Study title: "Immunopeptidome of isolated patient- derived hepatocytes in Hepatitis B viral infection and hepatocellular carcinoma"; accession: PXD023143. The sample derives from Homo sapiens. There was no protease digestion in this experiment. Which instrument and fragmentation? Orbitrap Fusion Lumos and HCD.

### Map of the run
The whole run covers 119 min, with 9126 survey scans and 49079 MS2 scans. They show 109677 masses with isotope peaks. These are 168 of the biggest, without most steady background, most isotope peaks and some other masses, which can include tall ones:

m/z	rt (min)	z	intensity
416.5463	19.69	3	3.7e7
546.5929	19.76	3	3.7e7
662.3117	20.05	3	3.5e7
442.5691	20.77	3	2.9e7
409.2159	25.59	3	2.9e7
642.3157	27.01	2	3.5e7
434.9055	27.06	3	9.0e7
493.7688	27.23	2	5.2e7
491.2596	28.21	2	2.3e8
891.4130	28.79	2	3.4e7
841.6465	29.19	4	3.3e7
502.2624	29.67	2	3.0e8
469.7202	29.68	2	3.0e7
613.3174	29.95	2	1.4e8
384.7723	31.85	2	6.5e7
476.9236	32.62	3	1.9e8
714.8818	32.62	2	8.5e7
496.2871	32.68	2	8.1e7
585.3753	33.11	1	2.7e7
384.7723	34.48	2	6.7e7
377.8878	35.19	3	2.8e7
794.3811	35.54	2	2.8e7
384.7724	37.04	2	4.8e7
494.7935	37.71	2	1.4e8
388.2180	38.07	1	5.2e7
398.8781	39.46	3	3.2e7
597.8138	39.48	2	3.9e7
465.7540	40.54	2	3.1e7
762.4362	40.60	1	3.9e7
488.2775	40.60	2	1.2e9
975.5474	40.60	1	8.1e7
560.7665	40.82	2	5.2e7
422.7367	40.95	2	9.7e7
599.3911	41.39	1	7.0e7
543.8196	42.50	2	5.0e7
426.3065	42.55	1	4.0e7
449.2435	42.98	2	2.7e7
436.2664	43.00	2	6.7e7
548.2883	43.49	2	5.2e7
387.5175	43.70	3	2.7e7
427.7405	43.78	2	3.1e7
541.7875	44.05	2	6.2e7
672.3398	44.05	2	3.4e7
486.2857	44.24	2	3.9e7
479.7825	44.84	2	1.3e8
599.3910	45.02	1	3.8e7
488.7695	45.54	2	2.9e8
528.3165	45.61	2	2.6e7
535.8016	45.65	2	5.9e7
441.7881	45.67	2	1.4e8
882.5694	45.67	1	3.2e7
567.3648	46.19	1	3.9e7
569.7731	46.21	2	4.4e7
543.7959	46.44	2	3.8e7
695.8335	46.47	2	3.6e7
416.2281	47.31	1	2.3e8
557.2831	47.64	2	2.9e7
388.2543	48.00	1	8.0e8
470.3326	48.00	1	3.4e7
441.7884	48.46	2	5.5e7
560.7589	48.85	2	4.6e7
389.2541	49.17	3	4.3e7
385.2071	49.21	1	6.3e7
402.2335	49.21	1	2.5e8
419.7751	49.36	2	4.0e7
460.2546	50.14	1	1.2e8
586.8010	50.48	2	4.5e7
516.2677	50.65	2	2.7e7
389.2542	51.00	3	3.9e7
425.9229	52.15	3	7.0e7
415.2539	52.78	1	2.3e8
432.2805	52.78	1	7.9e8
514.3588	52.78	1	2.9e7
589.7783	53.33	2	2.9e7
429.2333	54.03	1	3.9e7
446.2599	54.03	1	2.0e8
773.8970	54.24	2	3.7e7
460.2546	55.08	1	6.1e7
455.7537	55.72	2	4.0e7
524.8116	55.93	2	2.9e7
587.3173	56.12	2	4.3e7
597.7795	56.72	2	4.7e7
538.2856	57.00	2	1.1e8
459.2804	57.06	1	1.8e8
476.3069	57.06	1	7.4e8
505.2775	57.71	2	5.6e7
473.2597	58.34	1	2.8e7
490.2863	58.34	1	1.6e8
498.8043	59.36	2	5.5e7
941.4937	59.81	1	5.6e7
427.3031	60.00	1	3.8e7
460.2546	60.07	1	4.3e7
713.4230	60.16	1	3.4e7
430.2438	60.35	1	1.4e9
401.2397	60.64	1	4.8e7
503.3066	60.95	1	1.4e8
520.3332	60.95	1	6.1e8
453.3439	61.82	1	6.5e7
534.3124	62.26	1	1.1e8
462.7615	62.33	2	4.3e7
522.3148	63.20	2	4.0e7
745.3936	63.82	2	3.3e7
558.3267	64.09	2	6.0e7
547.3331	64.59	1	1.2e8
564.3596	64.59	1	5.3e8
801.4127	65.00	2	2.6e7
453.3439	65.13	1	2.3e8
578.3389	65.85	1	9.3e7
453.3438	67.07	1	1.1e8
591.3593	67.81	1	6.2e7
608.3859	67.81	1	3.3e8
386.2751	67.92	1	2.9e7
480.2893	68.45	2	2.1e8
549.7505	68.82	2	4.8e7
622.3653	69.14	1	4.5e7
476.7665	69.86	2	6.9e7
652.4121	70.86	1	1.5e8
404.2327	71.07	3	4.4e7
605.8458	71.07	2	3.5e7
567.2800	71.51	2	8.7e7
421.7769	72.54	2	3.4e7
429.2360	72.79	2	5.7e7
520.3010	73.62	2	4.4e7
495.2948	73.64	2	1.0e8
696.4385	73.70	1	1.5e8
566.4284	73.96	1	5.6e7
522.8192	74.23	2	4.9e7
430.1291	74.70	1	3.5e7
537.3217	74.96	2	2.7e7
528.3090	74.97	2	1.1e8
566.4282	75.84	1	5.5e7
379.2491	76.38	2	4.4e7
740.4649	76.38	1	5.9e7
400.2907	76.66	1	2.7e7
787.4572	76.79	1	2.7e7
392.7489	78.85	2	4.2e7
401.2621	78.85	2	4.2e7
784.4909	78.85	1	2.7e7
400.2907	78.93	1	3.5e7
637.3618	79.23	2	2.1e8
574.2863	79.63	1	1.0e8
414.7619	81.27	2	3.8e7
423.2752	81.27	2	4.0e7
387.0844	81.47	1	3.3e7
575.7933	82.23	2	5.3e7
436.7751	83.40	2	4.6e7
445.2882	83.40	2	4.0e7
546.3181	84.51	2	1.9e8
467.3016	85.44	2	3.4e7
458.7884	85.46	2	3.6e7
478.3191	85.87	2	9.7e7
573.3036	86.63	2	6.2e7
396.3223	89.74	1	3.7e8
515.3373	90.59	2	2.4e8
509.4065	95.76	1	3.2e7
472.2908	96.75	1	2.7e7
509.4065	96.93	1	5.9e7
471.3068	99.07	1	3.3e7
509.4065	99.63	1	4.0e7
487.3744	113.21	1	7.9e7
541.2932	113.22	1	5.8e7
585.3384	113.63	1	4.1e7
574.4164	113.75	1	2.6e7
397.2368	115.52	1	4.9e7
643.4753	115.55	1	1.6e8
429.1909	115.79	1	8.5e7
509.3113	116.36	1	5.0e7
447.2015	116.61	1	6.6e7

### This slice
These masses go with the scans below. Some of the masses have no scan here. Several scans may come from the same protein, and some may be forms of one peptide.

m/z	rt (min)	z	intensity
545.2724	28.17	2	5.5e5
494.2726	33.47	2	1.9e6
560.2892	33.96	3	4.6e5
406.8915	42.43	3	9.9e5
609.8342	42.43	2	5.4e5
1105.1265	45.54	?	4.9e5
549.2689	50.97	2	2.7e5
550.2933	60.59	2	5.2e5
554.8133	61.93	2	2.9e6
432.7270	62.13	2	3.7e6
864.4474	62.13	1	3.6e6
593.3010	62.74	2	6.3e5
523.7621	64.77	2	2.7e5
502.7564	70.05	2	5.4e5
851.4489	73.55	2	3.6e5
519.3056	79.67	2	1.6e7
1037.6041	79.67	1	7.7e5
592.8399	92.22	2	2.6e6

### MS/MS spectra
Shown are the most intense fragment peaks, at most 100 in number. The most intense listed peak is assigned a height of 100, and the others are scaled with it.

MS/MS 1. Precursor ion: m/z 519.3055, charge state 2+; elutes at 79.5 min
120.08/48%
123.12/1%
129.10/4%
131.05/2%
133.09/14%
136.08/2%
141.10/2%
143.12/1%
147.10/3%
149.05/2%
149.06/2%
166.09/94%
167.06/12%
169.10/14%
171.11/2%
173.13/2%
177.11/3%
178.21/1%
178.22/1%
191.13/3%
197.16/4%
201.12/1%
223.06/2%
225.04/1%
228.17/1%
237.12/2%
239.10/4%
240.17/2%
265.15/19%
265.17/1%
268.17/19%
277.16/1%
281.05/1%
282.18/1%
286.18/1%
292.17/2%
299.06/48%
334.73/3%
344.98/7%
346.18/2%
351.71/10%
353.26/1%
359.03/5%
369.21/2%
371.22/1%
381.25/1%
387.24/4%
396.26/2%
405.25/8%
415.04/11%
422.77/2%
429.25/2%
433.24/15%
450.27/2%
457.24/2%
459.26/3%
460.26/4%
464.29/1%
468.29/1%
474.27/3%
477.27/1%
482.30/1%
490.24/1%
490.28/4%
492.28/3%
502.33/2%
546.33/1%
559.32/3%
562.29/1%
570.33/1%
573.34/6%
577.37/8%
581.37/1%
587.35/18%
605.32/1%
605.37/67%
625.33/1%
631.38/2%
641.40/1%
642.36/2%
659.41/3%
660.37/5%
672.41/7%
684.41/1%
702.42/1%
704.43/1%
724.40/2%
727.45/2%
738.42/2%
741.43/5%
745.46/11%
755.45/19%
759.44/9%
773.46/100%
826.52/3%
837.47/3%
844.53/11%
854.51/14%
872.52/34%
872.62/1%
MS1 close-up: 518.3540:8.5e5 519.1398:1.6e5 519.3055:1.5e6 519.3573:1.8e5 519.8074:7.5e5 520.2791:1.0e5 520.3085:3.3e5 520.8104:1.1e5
Top hit: KYLSIPAVF (0.99)
Labelled peaks: b7 (773.46); y1 (166.09); b5 (605.37); imm F (120.08); b8 (872.52); int PAV (268.17); y2 (265.15); b7-18 (755.45); b5-18 (587.35); y4 (433.24); b8-18 (854.51); int PA (169.10); a7 (745.46); a8 (844.53); b6^2 (351.71); a5 (577.37); b3 (405.25); b4 (492.28); b4-18 (474.27); int AV (171.11); int LS-28 (173.13); int PA-28 (141.10); b2 (292.17); imm Y (136.08); int SIPA (369.21); int YLSI (477.27); int YL (277.16); b6 (702.42); a4 (464.29); int LS (201.12); int AV-28 (143.12); int IPAV (381.25); int IPA (282.18); y5 (546.33); b6-18 (684.41)

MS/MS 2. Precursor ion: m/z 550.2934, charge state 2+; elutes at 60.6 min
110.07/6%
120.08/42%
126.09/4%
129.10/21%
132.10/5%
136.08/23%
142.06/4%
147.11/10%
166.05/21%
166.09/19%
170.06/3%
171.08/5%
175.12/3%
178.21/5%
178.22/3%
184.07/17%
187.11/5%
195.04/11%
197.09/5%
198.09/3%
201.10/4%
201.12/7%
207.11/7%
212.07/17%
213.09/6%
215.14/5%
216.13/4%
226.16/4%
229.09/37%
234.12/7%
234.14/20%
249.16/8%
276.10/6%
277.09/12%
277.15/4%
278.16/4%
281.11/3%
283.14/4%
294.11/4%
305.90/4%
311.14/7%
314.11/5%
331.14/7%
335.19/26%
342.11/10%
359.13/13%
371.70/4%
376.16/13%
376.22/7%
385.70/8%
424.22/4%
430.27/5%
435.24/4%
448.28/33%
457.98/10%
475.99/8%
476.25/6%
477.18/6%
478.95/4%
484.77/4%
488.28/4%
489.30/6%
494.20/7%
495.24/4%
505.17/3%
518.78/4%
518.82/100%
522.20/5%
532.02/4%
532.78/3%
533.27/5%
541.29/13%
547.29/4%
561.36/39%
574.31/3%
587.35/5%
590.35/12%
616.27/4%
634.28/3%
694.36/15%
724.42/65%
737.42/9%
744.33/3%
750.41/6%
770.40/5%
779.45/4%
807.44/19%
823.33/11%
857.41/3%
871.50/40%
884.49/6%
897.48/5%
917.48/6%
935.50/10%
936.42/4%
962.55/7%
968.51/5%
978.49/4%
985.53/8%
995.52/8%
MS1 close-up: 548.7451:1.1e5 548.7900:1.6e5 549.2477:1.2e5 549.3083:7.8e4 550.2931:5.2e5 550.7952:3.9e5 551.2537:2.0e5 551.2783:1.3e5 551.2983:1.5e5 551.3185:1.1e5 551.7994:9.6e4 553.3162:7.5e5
Top hit: NNFYILTSK (0.99)
Labelled peaks: y6 (724.42); imm F (120.08); y7 (871.50); y5 (561.36); b2 (229.09); y4 (448.28); y3 (335.19); imm Y (136.08); y1-18 (129.10); y2 (234.14); b2-17 (212.07); precursor-18^2 (541.29); b3-17 (359.13); b3 (376.16); y1 (147.11); int YI-28 (249.16); y8 (985.53); int FY (311.14); y4-18 (430.27); int LT (215.14); b4-17 (522.20); y8-17 (968.51); a2 (201.10); int FYI (424.22); int FY-28 (283.14); y2-18 (216.13); int YI (277.15)

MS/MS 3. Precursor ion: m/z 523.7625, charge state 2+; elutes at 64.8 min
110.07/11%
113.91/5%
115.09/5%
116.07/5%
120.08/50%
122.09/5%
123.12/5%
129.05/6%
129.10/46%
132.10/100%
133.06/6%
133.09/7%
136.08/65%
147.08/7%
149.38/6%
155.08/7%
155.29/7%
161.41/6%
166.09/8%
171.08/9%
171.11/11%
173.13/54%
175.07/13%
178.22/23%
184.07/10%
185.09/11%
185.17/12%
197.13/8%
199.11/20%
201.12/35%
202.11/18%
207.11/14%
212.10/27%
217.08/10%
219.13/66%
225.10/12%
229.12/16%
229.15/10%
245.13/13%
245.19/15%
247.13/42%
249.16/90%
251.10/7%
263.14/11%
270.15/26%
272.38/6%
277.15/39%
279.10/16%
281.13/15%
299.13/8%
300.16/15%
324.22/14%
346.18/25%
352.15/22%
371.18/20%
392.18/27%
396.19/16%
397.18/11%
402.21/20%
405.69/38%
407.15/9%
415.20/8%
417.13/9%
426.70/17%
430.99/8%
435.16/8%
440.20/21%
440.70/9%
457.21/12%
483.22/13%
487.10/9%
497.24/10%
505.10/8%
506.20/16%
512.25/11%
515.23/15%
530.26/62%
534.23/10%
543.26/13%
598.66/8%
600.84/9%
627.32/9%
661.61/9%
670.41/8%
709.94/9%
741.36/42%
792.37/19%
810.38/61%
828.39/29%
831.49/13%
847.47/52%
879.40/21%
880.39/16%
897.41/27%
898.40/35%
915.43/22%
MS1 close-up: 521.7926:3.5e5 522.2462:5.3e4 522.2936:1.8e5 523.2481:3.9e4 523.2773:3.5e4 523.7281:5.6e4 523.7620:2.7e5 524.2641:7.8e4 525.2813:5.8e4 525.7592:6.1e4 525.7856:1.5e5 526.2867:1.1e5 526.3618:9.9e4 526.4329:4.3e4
Top hit: TPFPSPNSSL (0.95)
Labelled peaks: y1 (132.10); y2 (219.13); b5 (530.26); b8-18 (810.38); imm F (120.08); b7 (741.36); y2-18 (201.12); b9-17 (898.40); b8 (828.39); b9-18 (897.41); b3 (346.18); b9 (915.43); b2 (199.11); int PSPN (396.19); int SPN-18 (281.13); int PSPNS (483.22); b5-18 (512.25); a2 (171.11); b6 (627.32); int SPN (299.13)

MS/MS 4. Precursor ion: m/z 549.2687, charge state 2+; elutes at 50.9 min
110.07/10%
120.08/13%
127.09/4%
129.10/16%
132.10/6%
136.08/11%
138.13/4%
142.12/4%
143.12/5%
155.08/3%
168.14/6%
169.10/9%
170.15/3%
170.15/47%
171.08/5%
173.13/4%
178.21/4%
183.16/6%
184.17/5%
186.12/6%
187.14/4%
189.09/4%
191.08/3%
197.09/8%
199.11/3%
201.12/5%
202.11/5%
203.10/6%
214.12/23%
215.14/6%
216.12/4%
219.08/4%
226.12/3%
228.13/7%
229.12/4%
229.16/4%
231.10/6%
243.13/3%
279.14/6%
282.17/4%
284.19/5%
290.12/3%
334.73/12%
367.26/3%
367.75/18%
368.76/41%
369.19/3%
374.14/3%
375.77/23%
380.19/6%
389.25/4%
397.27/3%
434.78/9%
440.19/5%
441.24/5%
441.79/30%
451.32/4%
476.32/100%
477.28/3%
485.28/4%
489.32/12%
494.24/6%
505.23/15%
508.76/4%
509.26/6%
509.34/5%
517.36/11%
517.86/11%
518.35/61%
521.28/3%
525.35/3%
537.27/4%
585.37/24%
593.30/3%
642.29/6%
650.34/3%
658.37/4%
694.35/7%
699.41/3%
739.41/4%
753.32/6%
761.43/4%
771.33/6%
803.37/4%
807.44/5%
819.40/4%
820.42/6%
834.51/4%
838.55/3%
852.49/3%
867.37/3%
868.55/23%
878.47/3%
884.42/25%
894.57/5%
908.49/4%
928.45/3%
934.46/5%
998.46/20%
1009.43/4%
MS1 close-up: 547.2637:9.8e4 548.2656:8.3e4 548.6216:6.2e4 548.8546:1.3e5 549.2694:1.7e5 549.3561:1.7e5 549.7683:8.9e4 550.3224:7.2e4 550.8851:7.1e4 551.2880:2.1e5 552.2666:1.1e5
Top hit: VNLEHPEM(+15.99)L (0.99)
Labelled peaks: y7 (884.42); b2 (214.12); y8 (998.46); y4 (505.23); imm H (110.07); b2-17 (197.09); y5 (642.29); y2 (279.14); y1 (132.10); y2-64 (215.14); y7-64 (820.42); a2 (186.12); y6 (771.33); y6-18 (753.32); y4-64 (441.24); y8-64 (934.46); b7 (819.40); b5 (593.30)

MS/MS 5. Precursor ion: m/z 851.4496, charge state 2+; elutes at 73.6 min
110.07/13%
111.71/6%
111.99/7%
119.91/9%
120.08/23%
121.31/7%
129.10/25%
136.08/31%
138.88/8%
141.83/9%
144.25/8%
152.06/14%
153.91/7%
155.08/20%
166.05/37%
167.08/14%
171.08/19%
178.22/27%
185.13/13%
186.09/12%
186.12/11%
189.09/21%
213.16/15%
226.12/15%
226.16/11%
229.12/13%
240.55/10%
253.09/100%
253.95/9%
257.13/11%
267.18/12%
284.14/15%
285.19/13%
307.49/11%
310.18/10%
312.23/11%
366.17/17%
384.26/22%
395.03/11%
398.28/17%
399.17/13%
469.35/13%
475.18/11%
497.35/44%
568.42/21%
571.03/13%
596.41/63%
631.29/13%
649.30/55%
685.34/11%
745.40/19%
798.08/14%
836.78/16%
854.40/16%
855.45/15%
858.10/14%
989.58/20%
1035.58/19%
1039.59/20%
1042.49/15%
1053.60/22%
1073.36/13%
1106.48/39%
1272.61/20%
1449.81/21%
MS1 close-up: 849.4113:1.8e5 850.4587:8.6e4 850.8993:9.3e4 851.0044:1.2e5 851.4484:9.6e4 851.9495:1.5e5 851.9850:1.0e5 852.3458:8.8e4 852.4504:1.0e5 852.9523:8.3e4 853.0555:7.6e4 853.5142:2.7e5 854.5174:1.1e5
Top hit: GKVLVVPTDGSPWLSM(+15.99) (0.99)
Labelled peaks: y2 (253.09); b6 (596.41); y5 (649.30); b5 (497.35); y10 (1106.48); y1 (166.05); b11 (1053.60); y2-64 (189.09); a6 (568.42); b14 (1449.81); b11-18 (1035.58); b4 (398.28); y3 (366.17); int PW (284.14); int VL (213.16); y5-18 (631.29); a5 (469.35); b3 (285.19); b3-18 (267.18); b2 (186.12); int VLV (312.23)

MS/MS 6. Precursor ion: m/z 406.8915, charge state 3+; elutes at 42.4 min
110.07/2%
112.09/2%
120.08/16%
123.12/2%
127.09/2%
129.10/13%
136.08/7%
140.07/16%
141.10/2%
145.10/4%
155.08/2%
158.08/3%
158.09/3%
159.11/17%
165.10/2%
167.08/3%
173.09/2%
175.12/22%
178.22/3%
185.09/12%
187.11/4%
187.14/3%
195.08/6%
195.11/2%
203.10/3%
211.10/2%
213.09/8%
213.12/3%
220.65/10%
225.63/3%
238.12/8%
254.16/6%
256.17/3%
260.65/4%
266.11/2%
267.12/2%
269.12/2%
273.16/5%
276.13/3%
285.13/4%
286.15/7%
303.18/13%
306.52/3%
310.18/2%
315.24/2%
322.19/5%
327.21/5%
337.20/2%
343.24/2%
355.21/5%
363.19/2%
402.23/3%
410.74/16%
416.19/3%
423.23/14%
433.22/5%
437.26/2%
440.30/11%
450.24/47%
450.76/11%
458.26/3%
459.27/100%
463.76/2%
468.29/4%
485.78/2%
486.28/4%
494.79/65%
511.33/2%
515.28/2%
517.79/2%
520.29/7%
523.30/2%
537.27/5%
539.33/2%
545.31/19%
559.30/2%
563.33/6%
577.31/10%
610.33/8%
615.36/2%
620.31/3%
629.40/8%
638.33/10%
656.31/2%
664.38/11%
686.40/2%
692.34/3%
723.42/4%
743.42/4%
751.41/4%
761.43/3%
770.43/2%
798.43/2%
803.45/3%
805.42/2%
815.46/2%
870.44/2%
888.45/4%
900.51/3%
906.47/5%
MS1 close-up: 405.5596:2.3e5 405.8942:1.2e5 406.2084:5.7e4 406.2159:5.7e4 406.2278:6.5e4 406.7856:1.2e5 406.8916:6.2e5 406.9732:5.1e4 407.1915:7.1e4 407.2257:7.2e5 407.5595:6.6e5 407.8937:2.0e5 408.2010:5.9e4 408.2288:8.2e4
Top hit: ETAPRTIFQR (0.99)
Labelled peaks: y7^2 (459.27); y8^2 (494.79); y3 (450.24); y1 (175.12); y9^2 (545.31); imm F (120.08); y6^2 (410.74); y2 (303.18); y5 (664.38); y7-17^2 (450.76); b6-18 (638.33); b2-18 (213.09); y2-17 (286.15); int PR (254.16); y4 (563.33); y3-17 (433.22); b5-18 (537.27); int PRT (355.21); int PRTIFQ (743.42); y8-17^2 (486.28); int TA-28 (145.10); int PRTI (468.29); b7-18 (751.41); y3^2 (225.63); y6-17^2 (402.23); y7^3 (306.52); y6-17 (803.45); y1-17 (158.09); int FQ (276.13); a2 (203.10); y7-17 (900.51); int PRTIF (615.36); int TA (173.09); int TA-18 (155.08); y8-18^2 (485.78); imm R-17 (112.09); int PRT-18 (337.20)

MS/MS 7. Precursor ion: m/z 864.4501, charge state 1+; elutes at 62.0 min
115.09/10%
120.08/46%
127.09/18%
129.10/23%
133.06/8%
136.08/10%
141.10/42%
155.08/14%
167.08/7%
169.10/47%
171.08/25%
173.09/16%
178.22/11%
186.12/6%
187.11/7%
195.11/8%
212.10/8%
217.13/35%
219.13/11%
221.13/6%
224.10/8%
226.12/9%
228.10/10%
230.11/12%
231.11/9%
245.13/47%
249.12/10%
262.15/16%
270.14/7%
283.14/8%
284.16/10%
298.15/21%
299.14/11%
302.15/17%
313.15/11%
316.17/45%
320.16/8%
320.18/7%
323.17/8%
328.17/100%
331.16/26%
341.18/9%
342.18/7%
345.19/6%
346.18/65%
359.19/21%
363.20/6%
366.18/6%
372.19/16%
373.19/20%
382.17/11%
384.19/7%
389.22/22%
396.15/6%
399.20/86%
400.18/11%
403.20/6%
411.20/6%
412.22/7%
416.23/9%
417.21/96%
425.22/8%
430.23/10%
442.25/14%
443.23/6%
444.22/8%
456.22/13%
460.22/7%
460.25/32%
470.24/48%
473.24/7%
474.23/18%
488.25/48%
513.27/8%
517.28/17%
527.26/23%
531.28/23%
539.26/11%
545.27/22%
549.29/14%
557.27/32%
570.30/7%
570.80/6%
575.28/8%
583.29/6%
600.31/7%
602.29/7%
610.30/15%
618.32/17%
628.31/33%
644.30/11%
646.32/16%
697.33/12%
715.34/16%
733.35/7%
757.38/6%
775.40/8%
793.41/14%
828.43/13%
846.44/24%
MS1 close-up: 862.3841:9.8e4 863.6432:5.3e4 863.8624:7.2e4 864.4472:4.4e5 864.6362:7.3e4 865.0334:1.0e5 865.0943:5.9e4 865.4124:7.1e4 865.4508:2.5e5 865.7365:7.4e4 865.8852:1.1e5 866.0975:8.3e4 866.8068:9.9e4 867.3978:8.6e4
Top hit: APFTAGTSL (0.99)
Labelled peaks: int PFT-18 (328.17); b4 (417.21); b4-18 (399.20); int PFT (346.18); b5-18 (470.24); b5 (488.25); b2 (169.10); imm F (120.08); b3 (316.17); a2 (141.10); b7-18 (628.31); a5 (460.25); int TAGT (331.16); precursor-18 (846.44); y6-18 (531.28); b6-18 (527.26); a4 (389.22); b6 (545.27); y4-18 (359.19); int PFTAG (474.23); a6 (517.28); a7 (618.32); int FTA-18 (302.15); b8-18 (715.34); b7 (646.32); y6 (549.29); y8 (793.41); int TAG (230.11); y2 (219.13); y5-18 (430.23); int PFTAGT (575.28); y8-18 (775.40); int FTA (320.16); int TAG-18 (212.10); y3 (320.18); b8 (733.35)

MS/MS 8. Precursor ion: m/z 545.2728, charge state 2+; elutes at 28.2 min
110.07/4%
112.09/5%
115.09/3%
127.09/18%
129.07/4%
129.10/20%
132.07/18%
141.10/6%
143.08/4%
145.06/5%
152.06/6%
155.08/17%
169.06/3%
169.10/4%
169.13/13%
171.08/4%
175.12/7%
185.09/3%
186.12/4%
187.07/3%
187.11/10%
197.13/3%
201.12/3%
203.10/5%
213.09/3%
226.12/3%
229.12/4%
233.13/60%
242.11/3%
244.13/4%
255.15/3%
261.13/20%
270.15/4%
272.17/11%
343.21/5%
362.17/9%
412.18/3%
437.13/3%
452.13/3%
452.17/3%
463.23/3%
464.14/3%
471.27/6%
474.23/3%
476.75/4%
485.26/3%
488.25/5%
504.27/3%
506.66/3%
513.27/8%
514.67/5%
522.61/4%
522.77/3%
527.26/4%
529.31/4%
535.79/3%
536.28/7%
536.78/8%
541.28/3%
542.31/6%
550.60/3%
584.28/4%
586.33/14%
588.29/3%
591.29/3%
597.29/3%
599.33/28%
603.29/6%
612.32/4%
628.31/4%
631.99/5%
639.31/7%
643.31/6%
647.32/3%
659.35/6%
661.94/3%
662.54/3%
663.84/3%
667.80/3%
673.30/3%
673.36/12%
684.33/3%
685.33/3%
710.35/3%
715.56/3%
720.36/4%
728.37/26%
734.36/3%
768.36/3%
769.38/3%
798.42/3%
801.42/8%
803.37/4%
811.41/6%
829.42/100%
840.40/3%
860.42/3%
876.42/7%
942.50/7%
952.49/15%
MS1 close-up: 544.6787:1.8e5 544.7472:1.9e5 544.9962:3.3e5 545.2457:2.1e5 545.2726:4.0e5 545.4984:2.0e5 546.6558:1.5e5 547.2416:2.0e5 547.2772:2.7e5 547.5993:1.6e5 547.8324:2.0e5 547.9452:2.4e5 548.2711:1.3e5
Top hit: M(+15.99)ITEGAQAPR (0.99)
Labelled peaks: y8 (829.42); a2 (233.13); y6 (599.33); y7 (728.37); b2 (261.13); y2 (272.17); b3 (362.17); precursor-64^2 (513.27); y1 (175.12); y9 (942.50); y4 (471.27); y5 (542.31); y8-18 (811.41); int AP-28 (141.10); y3 (343.21); imm R-17 (112.09); int GA (129.07); int AP (169.10); b2-64 (197.13); int EG (187.07); y2-17 (255.15); y7-18 (710.35); int EG-18 (169.06)

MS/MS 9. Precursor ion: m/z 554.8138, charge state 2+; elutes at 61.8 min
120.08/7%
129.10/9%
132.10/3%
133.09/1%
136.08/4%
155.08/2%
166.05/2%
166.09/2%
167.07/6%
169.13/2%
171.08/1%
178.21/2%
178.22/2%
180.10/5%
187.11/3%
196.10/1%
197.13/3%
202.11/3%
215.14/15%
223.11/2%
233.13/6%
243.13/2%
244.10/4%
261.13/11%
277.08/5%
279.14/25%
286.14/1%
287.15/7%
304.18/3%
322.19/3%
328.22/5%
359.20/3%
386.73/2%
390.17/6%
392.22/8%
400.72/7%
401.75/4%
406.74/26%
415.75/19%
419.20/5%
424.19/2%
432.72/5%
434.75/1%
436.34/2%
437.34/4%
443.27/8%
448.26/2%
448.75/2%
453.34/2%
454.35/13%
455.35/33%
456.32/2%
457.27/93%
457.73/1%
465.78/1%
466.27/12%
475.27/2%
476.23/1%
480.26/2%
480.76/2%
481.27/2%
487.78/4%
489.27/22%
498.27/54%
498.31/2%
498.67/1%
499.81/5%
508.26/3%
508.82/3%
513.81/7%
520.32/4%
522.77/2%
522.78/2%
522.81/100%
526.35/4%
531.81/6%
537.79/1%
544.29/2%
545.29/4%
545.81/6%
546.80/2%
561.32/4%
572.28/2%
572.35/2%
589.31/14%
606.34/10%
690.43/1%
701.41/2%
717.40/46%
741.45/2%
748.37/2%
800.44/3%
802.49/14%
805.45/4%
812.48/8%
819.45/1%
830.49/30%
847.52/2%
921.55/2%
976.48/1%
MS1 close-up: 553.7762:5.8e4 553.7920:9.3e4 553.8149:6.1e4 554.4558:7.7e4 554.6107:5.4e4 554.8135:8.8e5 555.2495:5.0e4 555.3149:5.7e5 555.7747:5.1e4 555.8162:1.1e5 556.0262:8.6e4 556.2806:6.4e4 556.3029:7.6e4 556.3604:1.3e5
Top hit: FRDGLKLM(+15.99)L (0.99)
Labelled peaks: precursor-64^2 (522.81); b6 (717.40); b7 (830.49); b7-18^2 (406.74); y2 (279.14); b8^2 (489.27); b7^2 (415.75); y2-64 (215.14); a7 (802.49); b5 (589.31); y2-18 (261.13); y3 (392.22); b7-18 (812.48); imm F (120.08); b2-17 (287.15); precursor-18^2 (545.81); b3 (419.20); y3-64 (328.22); a5 (561.32); y4 (520.32); y7 (805.45); b6^2 (359.20); b2 (304.18); y1 (132.10); b5-17 (572.28); y4-64 (456.32); b8-18^2 iso1 (480.76); b8-18^2 (480.26); y7-64 (741.45); int DGL (286.14); y6 (690.43); b4 (476.23)

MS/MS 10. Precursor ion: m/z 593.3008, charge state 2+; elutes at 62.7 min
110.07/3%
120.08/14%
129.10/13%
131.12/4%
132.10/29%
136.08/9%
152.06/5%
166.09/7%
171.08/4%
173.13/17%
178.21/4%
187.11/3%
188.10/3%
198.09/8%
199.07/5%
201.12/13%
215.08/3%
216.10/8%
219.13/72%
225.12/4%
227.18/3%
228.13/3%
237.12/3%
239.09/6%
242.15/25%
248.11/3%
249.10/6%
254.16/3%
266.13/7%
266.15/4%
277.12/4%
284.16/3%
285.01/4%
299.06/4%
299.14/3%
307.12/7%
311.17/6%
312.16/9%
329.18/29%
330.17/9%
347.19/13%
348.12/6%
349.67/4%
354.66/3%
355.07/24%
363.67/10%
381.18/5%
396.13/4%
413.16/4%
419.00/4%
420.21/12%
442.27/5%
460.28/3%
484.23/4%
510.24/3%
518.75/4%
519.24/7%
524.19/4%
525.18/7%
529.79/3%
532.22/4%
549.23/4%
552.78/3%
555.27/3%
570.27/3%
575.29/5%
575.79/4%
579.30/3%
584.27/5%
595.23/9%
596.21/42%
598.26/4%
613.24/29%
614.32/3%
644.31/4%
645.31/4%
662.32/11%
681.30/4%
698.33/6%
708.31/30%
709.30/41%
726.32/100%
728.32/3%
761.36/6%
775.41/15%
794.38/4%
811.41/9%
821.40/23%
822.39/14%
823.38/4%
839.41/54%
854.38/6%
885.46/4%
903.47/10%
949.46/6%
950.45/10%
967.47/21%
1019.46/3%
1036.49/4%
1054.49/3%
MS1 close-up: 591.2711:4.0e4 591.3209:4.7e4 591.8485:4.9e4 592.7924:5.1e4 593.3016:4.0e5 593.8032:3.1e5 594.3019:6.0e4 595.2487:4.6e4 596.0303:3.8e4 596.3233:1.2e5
Top hit: QHM(+15.99)EALLQSL (0.99)
Labelled peaks: b6 (726.32); y2 (219.13); b7 (839.41); b5-17 (596.21); b6-17 (709.30); b6-18 (708.31); y3-18 (329.18); b5 (613.24); y1 (132.10); int LQ (242.15); b7-18 (821.40); b8 (967.47); b7-64 (775.41); b7-17 (822.39); y3 (347.19); y2-18 (201.12); b7^2 (420.21); b6-64 (662.32); b6^2 (363.67); b8-64 (903.47); b8-17 (950.45); y3-17 (330.17); b5-18 (595.23); a7 (811.41); int QS-18 (198.09); int QS (216.10); b5^2 (307.12); b4-17 (525.18); b2 (266.13); b9-17^2 (519.24); int M(+15.99)EA (348.12); a6 (698.33); b2-17 (249.10); b8-18 (949.46); y4-18 (442.27); b8^2 (484.23); b3-17 (396.13); b9-18^2 (518.75); b4-18 (524.19); b3 (413.16); b9-18 (1036.49); b2-18 (248.11); b6-18^2 (354.66); int LL (227.18); imm H (110.07); y4 (460.28); int QS-28 (188.10)

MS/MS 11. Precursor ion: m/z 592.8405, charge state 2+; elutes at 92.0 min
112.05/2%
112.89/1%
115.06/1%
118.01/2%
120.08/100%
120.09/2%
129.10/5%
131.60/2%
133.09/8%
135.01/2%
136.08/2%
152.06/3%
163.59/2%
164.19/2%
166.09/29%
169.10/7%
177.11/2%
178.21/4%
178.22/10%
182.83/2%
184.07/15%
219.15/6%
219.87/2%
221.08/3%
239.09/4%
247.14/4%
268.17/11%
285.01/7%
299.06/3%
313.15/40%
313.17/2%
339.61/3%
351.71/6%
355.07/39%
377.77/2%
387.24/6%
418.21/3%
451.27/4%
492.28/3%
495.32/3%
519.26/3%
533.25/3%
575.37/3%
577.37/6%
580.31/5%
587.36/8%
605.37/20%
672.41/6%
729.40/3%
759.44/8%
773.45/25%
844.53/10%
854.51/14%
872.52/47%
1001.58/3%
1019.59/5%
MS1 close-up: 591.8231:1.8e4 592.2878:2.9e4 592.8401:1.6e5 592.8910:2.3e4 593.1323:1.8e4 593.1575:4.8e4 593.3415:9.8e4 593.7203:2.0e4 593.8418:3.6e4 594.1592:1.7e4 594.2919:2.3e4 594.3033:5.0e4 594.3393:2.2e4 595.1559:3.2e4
Against scan 1, this peptide measures about 147.07 Da heavier. Recurring here: that scan's b4, b5, b6^2, b7, b8 and y1. Moved by the same mass: that scan's y4 to 580.31 (y5 here).
Top hit: KYLSIPAVFF (0.99)
Labelled peaks: imm F (120.08); b8 (872.52); y2 (313.15); y1 (166.09); b7 (773.45); b5 (605.37); b8-18 (854.51); int PAV (268.17); a8 (844.53); b5-18 (587.36); int PA (169.10); b6^2 (351.71); a5 (577.37); int VF-28 (219.15); y5 (580.31); b9 (1019.59); int VF (247.14); b9-18 (1001.58); b4 (492.28); imm Y (136.08)

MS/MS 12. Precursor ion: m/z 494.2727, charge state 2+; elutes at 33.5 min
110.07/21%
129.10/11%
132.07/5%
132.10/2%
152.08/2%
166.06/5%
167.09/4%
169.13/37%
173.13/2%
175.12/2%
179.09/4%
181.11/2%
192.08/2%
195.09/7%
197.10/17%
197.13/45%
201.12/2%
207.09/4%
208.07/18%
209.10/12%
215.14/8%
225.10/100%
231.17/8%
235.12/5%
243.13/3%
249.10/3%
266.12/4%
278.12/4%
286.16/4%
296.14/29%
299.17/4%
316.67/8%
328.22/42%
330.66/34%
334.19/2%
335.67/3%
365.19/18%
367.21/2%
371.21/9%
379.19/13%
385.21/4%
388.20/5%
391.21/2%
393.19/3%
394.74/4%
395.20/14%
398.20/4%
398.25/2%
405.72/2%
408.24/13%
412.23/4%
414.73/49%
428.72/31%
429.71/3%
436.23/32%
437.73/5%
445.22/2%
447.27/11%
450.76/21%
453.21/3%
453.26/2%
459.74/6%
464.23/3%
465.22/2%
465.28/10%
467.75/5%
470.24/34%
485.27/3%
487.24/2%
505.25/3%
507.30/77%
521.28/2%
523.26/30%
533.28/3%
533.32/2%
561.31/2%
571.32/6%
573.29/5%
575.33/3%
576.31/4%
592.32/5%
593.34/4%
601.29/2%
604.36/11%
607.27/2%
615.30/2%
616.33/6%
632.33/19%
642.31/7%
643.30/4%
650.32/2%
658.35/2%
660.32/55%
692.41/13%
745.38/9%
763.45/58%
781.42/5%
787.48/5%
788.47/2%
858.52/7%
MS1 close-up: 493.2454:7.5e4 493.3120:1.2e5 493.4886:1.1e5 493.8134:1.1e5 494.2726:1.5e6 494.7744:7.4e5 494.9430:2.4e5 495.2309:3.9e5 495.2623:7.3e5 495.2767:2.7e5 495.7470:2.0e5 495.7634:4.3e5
Top hit: SHAVQHPVL (0.99)
Labelled peaks: b2 (225.10); y7 (763.45); b6 (660.32); int PV (197.13); y3 (328.22); int PV-28 (169.13); b6^2 (330.66); int HAVQ (436.23); b8^2 (428.72); b5 (523.26); b3 (296.14); y8^2 (450.76); imm H (110.07); a6 (632.33); int VQH (365.19); a2 (197.10); b4 (395.20); b7^2 (379.19); y6 (692.41); int HA (209.10); y4-18 (447.27); y4 (465.28); y2 (231.17); b6-18 (642.31); int HP (235.12); b6-17 (643.30); y5 (593.34); b2-18 (207.09); b3-18 (278.12); int AVQ (299.17); int QH (266.12); y5-17 (576.31); precursor-18^2 (485.27); b5-18 (505.25); int HA-28 (181.11); a4 (367.21); y1 (132.10); int HPV (334.19)

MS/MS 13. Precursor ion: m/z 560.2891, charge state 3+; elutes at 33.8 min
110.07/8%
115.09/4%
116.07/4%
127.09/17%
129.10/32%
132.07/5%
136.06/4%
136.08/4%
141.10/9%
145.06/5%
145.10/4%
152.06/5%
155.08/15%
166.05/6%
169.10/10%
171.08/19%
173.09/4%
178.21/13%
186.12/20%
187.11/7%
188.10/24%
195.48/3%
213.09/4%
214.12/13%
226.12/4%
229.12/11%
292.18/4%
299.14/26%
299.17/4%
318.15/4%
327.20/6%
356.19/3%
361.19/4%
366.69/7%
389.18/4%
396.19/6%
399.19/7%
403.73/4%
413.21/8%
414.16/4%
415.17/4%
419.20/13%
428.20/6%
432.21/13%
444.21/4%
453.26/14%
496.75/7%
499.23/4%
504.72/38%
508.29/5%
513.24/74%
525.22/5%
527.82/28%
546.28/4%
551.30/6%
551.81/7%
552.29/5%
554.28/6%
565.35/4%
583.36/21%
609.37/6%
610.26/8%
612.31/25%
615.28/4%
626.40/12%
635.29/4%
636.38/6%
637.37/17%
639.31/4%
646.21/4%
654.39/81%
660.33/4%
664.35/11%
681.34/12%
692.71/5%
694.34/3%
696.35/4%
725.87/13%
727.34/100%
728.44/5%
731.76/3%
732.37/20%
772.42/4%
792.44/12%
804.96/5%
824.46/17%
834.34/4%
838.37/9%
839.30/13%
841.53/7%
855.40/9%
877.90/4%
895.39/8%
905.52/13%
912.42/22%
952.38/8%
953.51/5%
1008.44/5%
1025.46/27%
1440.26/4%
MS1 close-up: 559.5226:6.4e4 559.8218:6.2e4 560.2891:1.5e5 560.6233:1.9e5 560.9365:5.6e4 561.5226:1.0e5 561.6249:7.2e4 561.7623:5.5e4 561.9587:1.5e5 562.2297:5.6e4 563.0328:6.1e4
Top hit: unassigned

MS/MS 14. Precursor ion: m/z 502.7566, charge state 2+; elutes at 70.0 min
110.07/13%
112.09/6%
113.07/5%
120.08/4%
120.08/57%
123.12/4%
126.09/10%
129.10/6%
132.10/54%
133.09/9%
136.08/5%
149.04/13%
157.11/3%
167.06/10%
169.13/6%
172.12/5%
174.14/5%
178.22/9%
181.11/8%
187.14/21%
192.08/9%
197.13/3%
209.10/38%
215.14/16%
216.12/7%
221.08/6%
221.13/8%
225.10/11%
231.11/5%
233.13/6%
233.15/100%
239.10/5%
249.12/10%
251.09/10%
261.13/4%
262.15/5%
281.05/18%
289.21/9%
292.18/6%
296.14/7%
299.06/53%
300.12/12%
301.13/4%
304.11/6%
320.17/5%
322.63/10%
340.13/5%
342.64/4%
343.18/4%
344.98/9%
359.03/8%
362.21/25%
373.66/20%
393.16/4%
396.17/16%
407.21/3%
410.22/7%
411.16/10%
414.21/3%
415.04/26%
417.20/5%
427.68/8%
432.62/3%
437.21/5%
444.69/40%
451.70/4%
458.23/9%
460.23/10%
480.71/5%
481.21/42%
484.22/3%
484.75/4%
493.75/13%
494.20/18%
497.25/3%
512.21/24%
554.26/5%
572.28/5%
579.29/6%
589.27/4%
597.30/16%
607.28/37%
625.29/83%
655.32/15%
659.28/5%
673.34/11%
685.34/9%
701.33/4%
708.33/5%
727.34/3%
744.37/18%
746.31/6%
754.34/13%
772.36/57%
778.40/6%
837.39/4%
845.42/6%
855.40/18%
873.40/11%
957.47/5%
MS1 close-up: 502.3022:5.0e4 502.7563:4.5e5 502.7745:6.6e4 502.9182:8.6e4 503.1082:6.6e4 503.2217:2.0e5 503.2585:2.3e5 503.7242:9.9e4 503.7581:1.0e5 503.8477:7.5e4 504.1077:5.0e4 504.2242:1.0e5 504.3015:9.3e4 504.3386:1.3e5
Top hit: AHSDTLFTI (0.99)
Labelled peaks: y2 (233.15); b6 (625.29); b7 (772.36); imm F (120.08); y1 (132.10); b2 (209.10); b6-18 (607.28); y3-18 (362.21); b5 (512.21); a7 (744.37); b8-18 (855.40); b5-18 (494.20); a6 (597.30); y2-18 (215.14); precursor-18^2 (493.75); imm H (110.07); int HS (225.10); b8 (873.40); int FT (249.12); b4 (411.16); y8-18^2 (458.23); a2 (181.11); int FT-28 (221.13); b3 (296.14); y7-18 (778.40); a8 (845.42); int SDT (304.11); int FT-18 (231.11); int HSD (340.13); b8^2 (437.21); int SDTL (417.20); b4-18 (393.16)

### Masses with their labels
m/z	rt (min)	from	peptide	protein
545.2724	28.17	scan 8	M(+15.99)ITEGAQAPR	CFP
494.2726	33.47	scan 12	SHAVQHPVL	FNIP1
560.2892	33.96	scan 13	unlabelled	-
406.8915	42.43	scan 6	ETAPRTIFQR	ATXN10
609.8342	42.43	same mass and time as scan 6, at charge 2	ETAPRTIFQR	ATXN10
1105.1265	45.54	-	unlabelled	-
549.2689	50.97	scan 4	VNLEHPEM(+15.99)L	GSTK1
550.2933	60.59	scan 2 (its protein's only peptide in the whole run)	NNFYILTSK	STK17B (rests on one peptide)
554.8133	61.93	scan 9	FRDGLKLM(+15.99)L	ACTN1 (or a close relative)
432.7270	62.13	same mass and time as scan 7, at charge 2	APFTAGTSL	APOL3
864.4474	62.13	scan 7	APFTAGTSL	APOL3
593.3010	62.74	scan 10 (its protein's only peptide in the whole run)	QHM(+15.99)EALLQSL	SLFN11 (or a close relative) (rests on one peptide)
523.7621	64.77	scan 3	TPFPSPNSSL	FNIP1
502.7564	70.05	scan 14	AHSDTLFTI	RIF1
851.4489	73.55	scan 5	GKVLVVPTDGSPWLSM(+15.99)	UGT1A4
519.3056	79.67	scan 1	KYLSIPAVF	UGT1A4 (or a close relative)
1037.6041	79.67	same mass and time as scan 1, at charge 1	KYLSIPAVF	UGT1A4 (or a close relative)
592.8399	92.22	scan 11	KYLSIPAVFF	UGT1A4 (or a close relative)

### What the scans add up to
- Scans 1, 5 and 11: 3 peptides of UDP-glucuronosyltransferase 1A4 (UGT1A4, P22310). These scans cover residues 29-44 and 163-172 of its 534 residues. 2 of the peptides could also come from a close relative.
- Scans 3 and 12: 2 peptides of Folliculin-interacting protein 1 (FNIP1, Q8TF40). These scans cover residues 268-277 and 1032-1040 of its 1166 residues.